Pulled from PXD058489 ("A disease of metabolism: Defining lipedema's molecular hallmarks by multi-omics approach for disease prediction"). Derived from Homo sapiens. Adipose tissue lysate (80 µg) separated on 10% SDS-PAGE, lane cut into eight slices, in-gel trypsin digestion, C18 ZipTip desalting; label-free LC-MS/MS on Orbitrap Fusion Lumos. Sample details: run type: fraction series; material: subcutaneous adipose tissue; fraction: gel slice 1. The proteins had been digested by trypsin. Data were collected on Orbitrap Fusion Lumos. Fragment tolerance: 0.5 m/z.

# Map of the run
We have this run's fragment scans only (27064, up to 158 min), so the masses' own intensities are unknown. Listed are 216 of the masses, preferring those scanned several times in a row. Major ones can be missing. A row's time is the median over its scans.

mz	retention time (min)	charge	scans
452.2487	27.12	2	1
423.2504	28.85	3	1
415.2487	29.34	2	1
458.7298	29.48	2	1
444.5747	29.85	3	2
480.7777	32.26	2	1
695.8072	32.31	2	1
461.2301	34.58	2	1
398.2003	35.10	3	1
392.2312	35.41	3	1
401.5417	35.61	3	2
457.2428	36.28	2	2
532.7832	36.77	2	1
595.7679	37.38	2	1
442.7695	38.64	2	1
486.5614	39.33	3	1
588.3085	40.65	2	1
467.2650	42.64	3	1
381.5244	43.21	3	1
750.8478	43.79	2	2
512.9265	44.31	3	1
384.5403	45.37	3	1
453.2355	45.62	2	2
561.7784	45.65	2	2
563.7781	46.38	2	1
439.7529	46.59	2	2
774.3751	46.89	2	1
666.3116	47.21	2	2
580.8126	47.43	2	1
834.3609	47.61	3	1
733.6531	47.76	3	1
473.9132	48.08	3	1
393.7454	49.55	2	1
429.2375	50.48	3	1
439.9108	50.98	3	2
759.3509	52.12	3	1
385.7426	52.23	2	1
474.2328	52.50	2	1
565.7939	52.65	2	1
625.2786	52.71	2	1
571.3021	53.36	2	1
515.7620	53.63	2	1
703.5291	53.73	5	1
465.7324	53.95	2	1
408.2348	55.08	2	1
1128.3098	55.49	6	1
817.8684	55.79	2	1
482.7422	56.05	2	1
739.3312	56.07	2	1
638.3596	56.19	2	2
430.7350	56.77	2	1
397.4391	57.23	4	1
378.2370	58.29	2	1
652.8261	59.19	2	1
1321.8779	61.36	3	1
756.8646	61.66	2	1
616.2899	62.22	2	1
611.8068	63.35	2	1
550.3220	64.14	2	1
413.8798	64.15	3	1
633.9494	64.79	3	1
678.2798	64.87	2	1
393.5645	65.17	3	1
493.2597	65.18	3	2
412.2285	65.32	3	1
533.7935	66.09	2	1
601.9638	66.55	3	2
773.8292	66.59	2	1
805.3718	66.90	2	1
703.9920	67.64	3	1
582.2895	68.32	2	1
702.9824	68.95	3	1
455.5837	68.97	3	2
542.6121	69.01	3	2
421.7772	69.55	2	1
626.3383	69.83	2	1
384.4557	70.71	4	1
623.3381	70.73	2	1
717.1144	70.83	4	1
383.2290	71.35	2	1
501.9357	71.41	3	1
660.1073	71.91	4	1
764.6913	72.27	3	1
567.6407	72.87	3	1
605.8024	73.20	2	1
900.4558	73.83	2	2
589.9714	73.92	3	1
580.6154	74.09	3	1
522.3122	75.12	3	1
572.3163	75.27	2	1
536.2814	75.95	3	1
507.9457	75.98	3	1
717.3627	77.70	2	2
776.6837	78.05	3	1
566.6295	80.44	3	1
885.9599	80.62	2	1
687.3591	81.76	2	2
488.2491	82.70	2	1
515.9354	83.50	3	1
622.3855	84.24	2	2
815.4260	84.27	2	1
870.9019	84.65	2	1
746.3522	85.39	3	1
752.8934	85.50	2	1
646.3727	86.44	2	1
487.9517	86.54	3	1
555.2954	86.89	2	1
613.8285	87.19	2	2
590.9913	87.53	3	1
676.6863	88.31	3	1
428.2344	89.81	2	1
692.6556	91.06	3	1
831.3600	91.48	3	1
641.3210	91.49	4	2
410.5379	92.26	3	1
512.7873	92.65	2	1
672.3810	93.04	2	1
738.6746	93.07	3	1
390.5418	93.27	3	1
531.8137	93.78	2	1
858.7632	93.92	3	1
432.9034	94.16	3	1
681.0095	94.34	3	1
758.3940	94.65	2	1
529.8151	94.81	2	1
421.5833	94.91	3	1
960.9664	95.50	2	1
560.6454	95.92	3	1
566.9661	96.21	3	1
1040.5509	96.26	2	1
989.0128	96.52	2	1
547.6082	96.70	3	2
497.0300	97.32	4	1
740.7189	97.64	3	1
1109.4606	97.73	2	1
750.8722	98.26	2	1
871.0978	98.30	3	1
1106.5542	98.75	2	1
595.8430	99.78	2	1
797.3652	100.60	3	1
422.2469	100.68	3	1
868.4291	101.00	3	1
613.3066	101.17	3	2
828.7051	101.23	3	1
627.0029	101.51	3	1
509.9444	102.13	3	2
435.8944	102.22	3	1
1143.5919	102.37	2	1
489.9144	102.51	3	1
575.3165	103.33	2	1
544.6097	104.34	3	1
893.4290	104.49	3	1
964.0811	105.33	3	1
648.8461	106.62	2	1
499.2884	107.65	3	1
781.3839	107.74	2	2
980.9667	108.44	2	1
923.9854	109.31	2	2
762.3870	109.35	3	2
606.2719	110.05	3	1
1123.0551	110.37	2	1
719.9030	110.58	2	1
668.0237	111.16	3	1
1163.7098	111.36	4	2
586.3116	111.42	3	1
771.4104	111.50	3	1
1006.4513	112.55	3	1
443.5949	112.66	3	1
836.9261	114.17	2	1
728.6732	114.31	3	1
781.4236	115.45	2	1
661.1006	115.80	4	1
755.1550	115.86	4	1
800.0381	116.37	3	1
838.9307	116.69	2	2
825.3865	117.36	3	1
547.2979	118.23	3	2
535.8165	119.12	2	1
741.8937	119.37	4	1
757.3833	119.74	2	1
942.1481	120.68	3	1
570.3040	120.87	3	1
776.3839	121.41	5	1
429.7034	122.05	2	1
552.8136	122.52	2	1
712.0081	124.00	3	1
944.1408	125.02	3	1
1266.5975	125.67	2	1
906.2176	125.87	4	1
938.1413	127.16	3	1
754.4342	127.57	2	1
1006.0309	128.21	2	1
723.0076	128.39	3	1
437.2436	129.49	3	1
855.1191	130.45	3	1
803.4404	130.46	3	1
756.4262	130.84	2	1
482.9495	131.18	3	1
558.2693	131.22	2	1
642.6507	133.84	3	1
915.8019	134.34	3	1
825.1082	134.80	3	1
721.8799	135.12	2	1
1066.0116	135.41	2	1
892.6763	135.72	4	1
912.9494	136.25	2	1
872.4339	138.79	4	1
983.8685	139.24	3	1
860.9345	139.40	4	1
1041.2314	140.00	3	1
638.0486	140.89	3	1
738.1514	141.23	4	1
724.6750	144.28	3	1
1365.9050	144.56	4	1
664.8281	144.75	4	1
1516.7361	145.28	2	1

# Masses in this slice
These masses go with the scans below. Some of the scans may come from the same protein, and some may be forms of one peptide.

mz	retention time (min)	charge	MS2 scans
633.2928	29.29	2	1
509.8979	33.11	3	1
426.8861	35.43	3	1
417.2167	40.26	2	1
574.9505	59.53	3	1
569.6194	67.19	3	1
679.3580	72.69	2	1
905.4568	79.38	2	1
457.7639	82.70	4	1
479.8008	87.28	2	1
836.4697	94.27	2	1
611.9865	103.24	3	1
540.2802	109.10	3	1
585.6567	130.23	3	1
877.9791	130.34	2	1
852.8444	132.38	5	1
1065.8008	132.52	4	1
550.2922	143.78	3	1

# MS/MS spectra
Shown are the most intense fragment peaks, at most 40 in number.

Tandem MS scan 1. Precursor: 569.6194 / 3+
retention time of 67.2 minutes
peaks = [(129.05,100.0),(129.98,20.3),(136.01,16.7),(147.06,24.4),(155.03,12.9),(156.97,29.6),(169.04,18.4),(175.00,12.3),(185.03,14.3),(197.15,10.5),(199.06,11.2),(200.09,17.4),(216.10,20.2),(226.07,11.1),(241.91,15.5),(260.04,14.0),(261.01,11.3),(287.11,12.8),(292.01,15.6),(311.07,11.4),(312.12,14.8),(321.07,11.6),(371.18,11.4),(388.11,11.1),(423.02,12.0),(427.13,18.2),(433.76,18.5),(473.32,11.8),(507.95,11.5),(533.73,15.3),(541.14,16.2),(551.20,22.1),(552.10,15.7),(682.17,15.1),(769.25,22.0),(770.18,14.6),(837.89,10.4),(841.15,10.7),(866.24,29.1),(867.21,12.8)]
Peptide call: GAASKPVDDPSMYQLK (near certain)
Ions assigned: 147.06 is y1, 260.04 is y2, 388.11 is y3, 551.20 is y4, 682.17 is y5, 769.25 is y6, 866.24 is y7, 433.76 is y7(2+), 129.05 is b2, 200.09 is b3, 287.11 is b4, 841.15 is b9, 371.18 is y3-NH3, 136.01 is imm Y, 867.21 is y7 M+1

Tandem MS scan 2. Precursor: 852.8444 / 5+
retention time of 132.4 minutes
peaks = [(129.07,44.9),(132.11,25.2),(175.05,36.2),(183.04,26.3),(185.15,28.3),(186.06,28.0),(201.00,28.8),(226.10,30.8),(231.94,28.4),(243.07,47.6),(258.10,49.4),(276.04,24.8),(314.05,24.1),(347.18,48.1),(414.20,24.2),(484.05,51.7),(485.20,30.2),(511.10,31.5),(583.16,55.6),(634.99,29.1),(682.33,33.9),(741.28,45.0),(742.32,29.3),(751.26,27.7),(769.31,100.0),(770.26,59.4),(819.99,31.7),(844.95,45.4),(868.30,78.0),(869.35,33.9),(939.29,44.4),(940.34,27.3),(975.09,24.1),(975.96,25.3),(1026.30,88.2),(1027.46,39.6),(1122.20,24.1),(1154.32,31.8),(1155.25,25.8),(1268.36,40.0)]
Peptide call: KLLVDSLPPSTKPFQEAQSELNQAAADLNQSAGEVVHATR (very likely)
Ions assigned: 175.05 is y1, 276.04 is y2, 347.18 is y3, 484.05 is y4, 583.16 is y5, 682.33 is y6, 868.30 is y8, 939.29 is y9, 1026.30 is y10, 1154.32 is y11, 1268.36 is y12, 634.99 is y12(2+), 819.99 is y16(2+), 769.31 is b7, 751.26 is b7-H2O, 770.26 is b7 M+1, 869.35 is y8 M+1, 940.34 is y9 M+1, 1027.46 is y10 M+1

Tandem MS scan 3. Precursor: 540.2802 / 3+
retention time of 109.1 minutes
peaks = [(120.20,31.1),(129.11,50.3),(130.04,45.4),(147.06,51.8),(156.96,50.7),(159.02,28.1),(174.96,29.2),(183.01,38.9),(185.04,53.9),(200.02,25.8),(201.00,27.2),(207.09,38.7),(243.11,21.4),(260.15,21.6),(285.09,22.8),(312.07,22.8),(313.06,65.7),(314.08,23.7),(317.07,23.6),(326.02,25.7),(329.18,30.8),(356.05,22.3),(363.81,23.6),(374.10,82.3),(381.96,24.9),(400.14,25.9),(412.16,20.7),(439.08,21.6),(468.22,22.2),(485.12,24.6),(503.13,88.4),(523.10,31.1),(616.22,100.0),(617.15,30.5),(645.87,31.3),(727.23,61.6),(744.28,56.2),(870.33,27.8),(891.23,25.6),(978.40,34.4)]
Peptide call: KKMFDLETNEHVK (near certain)
Ions assigned: 147.06 is y1, 727.23 is y6, 485.12 is y8(2+), 616.22 is y10(2+), 381.96 is b6(2+), 129.11 is y1-H2O or b2(2+), 326.02 is b5(2+) or b8-H2O(3+), 120.20 is imm F

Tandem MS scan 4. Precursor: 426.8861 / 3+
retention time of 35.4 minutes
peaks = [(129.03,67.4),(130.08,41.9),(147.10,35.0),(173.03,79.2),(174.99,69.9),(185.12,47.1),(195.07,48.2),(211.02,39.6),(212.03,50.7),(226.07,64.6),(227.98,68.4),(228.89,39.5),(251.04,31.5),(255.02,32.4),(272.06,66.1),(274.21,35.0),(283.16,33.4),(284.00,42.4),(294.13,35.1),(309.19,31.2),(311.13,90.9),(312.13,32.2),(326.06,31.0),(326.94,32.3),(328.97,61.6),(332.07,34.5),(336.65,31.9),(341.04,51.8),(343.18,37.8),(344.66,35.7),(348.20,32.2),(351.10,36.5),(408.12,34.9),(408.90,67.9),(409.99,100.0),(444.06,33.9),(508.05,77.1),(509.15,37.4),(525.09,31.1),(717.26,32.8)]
Peptide call: QVKVSDMVEDK isolated at M+1 (very likely)
Ions assigned: 147.10 is y1, 311.13 is y5(2+), 272.06 is b5(2+)

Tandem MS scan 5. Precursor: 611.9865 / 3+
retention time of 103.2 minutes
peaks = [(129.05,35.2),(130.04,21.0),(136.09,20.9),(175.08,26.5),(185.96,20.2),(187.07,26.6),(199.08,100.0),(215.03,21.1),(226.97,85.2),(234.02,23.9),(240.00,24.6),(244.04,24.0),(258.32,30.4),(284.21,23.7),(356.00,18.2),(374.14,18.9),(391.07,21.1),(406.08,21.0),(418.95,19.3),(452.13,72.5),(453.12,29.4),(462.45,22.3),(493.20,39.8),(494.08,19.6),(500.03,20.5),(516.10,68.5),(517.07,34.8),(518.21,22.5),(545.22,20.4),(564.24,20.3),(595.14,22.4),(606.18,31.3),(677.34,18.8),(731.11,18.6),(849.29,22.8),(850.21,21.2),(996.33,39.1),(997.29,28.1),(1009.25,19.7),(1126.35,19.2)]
Peptide call: EKELQTIFDTLPPM[Oxidation]R (very likely)
Ions assigned: 175.08 is y1, 418.95 is y3, 516.10 is y4, 258.32 is b2, 500.03 is b4, 240.00 is b2-H2O, 606.18 is prec-H2O(3+)

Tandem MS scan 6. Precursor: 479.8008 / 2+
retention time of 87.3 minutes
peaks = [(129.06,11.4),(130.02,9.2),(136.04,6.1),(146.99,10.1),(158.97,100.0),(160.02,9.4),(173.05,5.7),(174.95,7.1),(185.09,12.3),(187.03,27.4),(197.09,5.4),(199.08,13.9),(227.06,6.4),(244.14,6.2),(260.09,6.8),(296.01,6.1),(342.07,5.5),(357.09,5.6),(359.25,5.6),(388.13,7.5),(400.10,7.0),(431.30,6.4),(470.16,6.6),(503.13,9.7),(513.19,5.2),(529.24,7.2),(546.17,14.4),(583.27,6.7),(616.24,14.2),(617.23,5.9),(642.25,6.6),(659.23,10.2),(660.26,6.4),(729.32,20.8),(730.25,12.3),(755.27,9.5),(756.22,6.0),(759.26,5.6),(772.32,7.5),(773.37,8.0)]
Peptide call: GTALDIKIK (near certain)
Ions assigned: 146.99 is y1, 260.09 is y2, 388.13 is y3, 616.24 is y5, 729.32 is y6, 158.97 is b2, 129.06 is y1-H2O, 617.23 is y5 M+1, 730.25 is y6 M+1

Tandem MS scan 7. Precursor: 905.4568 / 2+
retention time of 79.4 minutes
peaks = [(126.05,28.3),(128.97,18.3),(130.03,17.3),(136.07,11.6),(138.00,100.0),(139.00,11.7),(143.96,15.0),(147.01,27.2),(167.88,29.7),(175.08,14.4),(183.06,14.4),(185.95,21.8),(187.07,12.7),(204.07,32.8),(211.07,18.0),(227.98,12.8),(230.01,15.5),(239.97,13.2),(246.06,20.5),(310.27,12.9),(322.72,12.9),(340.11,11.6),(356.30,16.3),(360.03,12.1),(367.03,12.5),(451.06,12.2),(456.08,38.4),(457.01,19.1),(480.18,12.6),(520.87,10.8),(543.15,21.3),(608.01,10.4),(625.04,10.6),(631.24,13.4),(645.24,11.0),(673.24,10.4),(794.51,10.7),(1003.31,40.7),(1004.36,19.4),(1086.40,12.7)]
Peptide call: SSQGATQM[Oxidation]PLYSSPIVK (very likely)
Ions assigned: 246.06 is y2, 456.08 is y4, 543.15 is y5, 1003.31 is y9, 175.08 is b2, 360.03 is b4, 128.97 is y1-H2O, 227.98 is y2-H2O, 147.01 is y1 or a2, 136.07 is imm Y, 1004.36 is y9 M+1

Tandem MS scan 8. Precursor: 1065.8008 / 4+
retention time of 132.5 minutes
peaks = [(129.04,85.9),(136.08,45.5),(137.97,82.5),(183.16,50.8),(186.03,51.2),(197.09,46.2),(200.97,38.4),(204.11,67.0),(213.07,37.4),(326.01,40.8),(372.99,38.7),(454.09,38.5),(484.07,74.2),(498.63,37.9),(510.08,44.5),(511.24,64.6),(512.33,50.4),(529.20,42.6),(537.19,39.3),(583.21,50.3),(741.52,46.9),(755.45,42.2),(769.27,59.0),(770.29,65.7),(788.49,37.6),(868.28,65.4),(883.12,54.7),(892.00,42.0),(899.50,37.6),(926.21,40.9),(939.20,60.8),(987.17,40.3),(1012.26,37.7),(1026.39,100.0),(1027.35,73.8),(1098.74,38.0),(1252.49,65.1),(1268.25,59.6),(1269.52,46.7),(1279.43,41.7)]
Same neutral mass as scan 2, in a different charge state and at about the same time. Shared peaks include scan 2's b7, y4, y5, y8, y9 and y10.
Peptide call: KLLVDSLPPSTKPFQEAQSELNQAAADLNQSAGEVVHATR (very likely)
Ions assigned: 484.07 is y4, 583.21 is y5, 868.28 is y8, 939.20 is y9, 1026.39 is y10, 1269.52 is y36(3+), 454.09 is b4, 769.27 is b7, 1098.74 is b20(2+), 770.29 is b21(3+), 1027.35 is y10 M+1

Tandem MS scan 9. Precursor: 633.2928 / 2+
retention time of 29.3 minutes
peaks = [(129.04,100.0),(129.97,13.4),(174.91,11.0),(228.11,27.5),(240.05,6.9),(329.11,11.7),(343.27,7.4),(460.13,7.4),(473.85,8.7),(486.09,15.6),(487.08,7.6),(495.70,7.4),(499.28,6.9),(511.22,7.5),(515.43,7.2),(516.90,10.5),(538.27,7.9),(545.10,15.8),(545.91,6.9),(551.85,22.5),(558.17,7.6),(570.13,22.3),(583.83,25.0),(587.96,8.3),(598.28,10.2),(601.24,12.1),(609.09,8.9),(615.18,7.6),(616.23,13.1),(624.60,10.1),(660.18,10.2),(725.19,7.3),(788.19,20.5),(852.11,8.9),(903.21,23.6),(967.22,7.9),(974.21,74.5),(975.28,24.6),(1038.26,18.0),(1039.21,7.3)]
Peptide call: VKADQDSEAM[Oxidation]R (near certain)
Ions assigned: 174.91 is y1, 609.09 is y5, 852.11 is y7, 967.22 is y8, 1038.26 is y9, 583.83 is y10(2+), 228.11 is b2, 329.11 is b6(2+), 1039.21 is y9 M+1

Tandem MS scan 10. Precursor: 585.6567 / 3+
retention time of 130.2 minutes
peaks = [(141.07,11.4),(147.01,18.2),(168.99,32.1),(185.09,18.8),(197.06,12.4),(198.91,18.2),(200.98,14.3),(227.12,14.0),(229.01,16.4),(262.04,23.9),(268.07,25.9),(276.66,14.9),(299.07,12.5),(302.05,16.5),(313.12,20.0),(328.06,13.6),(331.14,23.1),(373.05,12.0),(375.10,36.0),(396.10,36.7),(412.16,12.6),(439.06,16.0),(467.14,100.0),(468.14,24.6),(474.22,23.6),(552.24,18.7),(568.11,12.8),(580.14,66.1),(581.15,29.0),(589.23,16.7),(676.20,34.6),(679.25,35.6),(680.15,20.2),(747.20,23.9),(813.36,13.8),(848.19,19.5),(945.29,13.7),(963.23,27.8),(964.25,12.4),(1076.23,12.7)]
Peptide call: GPLKAGEQRAGSEVISR (near certain)
Ions assigned: 262.04 is y2, 375.10 is y3, 474.22 is y4, 302.05 is y5(2+), 552.24 is y10(2+), 268.07 is b3, 396.10 is b4, 467.14 is b5, 313.12 is b9(3+), 747.20 is y7 or b15(2+), 468.14 is b5 M+1

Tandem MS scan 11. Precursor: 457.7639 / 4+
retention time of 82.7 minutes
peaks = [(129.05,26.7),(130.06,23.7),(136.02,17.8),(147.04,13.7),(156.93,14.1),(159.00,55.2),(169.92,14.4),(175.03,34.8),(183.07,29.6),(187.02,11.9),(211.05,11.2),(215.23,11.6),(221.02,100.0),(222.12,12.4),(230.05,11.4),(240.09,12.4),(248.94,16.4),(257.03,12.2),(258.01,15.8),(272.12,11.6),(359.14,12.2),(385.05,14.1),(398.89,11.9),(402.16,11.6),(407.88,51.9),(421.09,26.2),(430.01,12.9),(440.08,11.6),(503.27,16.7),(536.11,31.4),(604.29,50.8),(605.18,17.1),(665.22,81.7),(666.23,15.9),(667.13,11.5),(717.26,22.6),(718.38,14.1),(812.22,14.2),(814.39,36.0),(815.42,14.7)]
Peptide call: TKEVLQEWPLTTVKR (near certain)
Ions assigned: 175.03 is y1, 402.16 is y3, 503.27 is y4, 604.29 is y5, 717.26 is y6, 814.39 is y7, 407.88 is y7(2+), 230.05 is b2, 359.14 is b3, 159.00 is imm W, 605.18 is y5 M+1, 815.42 is y7 M+1

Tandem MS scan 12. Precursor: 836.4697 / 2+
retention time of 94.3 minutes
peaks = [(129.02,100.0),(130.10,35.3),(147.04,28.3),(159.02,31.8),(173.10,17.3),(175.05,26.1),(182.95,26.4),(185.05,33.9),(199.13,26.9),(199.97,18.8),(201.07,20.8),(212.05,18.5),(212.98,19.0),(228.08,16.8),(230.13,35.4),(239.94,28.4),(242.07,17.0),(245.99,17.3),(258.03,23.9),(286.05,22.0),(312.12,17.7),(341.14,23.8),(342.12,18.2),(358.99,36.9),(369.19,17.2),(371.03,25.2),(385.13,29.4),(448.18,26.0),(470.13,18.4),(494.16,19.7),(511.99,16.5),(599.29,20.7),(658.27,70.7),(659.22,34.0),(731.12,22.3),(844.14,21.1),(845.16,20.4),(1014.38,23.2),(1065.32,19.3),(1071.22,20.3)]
Against scan 11, the neutral mass is about 156.10 Da lighter. Shared peaks include scan 11's b2 and b3. Shifted by that mass: that scan's y3 to 245.99 (y2 here), y5 to 448.18 (y4 here), y7 to 658.27 (y6 here).
Peptide call: TKEVLQEWPLTTVK (near certain)
Ions assigned: 147.04 is y1, 245.99 is y2, 448.18 is y4, 658.27 is y6, 844.14 is y7, 230.13 is b2, 358.99 is b3, 1014.38 is b8, 129.02 is y1-H2O, 228.08 is y2-H2O, 212.05 is b2-H2O, 212.98 is b2-NH3, 341.14 is b3-H2O, 159.02 is imm W, 659.22 is y6 M+1

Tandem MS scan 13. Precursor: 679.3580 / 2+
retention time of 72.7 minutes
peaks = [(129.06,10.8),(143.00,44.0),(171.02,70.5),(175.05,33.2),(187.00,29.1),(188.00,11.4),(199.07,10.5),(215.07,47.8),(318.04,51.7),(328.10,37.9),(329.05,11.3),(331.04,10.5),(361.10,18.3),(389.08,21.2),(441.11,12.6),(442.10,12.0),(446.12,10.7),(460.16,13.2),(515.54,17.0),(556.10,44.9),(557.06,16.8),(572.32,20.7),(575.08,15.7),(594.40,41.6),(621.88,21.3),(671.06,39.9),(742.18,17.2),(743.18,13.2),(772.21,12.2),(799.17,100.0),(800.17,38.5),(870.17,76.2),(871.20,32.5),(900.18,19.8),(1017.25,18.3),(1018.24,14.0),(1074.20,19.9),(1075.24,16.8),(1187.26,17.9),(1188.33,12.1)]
Peptide call: not identified

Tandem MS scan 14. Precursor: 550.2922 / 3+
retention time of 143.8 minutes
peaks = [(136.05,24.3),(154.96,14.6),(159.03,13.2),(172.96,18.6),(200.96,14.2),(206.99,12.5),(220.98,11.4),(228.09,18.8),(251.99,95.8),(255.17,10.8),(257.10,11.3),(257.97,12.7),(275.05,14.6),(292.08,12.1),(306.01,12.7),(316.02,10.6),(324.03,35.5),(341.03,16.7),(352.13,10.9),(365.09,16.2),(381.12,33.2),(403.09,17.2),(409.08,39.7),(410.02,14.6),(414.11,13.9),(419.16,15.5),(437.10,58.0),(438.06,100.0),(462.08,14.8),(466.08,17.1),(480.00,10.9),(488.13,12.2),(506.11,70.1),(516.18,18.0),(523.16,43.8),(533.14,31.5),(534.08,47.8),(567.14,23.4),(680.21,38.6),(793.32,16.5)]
Peptide call: AEEWLNLLLEYQK (near certain)
Ions assigned: 275.05 is y2, 438.06 is y3, 567.14 is y4, 680.21 is y5, 793.32 is y6, 200.96 is b2, 516.18 is b4, 257.10 is y2-H2O, 172.96 is a2, 488.13 is a4, 136.05 is imm Y, 159.03 is imm W

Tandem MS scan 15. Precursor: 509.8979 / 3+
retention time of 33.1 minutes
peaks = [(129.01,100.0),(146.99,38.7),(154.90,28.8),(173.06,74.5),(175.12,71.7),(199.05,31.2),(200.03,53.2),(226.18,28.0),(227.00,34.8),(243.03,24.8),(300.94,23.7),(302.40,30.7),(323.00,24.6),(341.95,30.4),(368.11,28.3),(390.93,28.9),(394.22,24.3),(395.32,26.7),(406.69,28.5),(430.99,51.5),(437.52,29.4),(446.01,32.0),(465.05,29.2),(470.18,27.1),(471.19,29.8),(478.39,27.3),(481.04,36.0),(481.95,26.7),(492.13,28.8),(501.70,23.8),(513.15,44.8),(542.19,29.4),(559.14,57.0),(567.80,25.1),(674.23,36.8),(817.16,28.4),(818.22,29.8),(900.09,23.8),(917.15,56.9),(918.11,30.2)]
Peptide call: GAAANPENEDQQQR (near certain)
Ions assigned: 175.12 is y1, 430.99 is y3, 559.14 is y4, 674.23 is y5, 917.15 is y7, 129.01 is b2, 200.03 is b3, 542.19 is y4-NH3, 368.11 is b5-NH3, 465.05 is b6-NH3, 243.03 is a4, 918.11 is y7 M+1

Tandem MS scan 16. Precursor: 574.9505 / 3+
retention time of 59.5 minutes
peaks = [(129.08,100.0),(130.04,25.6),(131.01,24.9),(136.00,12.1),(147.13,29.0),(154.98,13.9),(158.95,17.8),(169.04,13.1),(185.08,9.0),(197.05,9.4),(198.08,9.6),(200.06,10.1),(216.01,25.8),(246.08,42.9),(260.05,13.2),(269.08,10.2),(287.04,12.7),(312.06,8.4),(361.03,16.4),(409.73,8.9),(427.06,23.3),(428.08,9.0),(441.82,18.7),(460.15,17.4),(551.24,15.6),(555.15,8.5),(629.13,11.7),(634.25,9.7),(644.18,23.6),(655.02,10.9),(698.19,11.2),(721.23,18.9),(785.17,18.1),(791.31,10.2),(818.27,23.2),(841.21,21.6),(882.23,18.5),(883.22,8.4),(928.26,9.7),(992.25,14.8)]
Relative to scan 1, the neutral mass is about 15.99 Da heavier. Shared peaks include that scan's b3, b4, b9, y1, y2 and y4. Moved by the same mass, divided by the ion's charge: scan 1's y5 to 698.19, y6 to 785.17, y7 to 882.23, y7(2+) to 441.82.
Peptide call: GAASKPVDDPSM[Oxidation]YQLK (near certain)
Ions assigned: 147.13 is y1, 260.05 is y2, 551.24 is y4, 698.19 is y5, 785.17 is y6, 882.23 is y7, 441.82 is y7(2+), 655.02 is y11(2+), 200.06 is b3, 287.04 is b4, 841.21 is b9, 269.08 is b4-H2O, 129.08 is b2 or y1-H2O, 136.00 is imm Y, 883.22 is y7 M+1

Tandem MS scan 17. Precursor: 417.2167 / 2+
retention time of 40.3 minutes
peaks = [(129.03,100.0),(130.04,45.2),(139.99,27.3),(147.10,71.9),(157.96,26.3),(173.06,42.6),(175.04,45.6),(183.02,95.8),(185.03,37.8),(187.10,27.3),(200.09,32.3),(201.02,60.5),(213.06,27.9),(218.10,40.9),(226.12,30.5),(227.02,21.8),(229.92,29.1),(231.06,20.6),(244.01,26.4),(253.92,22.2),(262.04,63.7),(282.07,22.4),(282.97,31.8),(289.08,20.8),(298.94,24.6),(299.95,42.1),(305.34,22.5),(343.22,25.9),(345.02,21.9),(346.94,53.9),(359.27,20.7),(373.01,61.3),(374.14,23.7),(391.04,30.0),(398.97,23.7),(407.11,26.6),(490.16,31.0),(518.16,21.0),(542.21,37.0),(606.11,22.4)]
Peptide call: ETLVEDK (near certain)
Ions assigned: 147.10 is y1, 262.04 is y2, 391.04 is y3, 490.16 is y4, 129.03 is y1-H2O, 244.01 is y2-H2O, 213.06 is b2-H2O

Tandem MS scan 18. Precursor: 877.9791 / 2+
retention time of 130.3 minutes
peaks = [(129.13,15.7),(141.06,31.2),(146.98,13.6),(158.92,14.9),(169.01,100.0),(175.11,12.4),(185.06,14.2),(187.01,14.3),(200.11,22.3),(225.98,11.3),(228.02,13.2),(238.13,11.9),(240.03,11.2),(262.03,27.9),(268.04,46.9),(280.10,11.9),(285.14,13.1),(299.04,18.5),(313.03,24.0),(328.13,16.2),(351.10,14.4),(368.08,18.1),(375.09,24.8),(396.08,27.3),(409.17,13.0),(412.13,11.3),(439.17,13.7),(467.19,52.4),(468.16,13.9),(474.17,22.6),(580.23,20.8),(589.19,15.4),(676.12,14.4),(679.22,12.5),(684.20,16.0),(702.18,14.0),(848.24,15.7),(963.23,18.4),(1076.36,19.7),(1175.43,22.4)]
Same neutral mass as scan 10, at another charge and at about the same time. The peaks in common include that scan's b3, b4, b5, y2, y3 and y4.
Peptide call: GPLKAGEQRAGSEVISR (very likely)
Ions assigned: 175.11 is y1, 262.03 is y2, 375.09 is y3, 474.17 is y4, 268.04 is b3, 396.08 is b4, 467.19 is b5, 240.03 is a3, 368.08 is a4, 439.17 is a5, 468.16 is b5 M+1

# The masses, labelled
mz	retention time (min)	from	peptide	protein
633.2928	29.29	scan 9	VKADQDSEAM[Oxidation]R	TLN2
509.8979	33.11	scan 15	GAAANPENEDQQQR	TLN2
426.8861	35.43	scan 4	QVKVSDMVEDK isolated at M+1	NBEAL1
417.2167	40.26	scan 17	ETLVEDK	DMD
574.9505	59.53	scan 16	GAASKPVDDPSM[Oxidation]YQLK	TLN2
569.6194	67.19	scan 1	GAASKPVDDPSMYQLK	TLN2
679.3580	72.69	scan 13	unassigned	-
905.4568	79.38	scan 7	SSQGATQM[Oxidation]PLYSSPIVK	LIPE
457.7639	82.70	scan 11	TKEVLQEWPLTTVKR	TLN2
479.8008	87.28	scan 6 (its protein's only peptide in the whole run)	GTALDIKIK	VPS26C (rests on one peptide)
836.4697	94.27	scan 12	TKEVLQEWPLTTVK	TLN2
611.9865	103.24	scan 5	EKELQTIFDTLPPM[Oxidation]R	DMD
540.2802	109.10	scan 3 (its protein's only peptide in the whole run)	KKMFDLETNEHVK	DPP6 (rests on one peptide)
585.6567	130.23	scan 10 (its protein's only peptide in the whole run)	GPLKAGEQRAGSEVISR	TRIOBP (rests on one peptide)
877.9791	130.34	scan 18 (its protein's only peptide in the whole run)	GPLKAGEQRAGSEVISR	TRIOBP (rests on one peptide)
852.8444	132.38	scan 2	KLLVDSLPPSTKPFQEAQSELNQAAADLNQSAGEVVHATR	TLN2
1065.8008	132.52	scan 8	KLLVDSLPPSTKPFQEAQSELNQAAADLNQSAGEVVHATR	TLN2
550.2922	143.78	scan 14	AEEWLNLLLEYQK	DMD

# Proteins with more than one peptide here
- Scans 1, 2, 8, 9, 11, 12, 15 and 16: 6 peptides of Talin-2 (TLN2, Q9Y4G6). These scans cover residues 347-361, 879-892, 1224-1263, 2101-2116 and 2445-2455 of its 2542 residues.
- Scans 5, 14 and 17: 3 peptides of Dystrophin (DMD, P11532). These scans cover residues 929-943, 1646-1652 and 1667-1679 of its 3685 residues.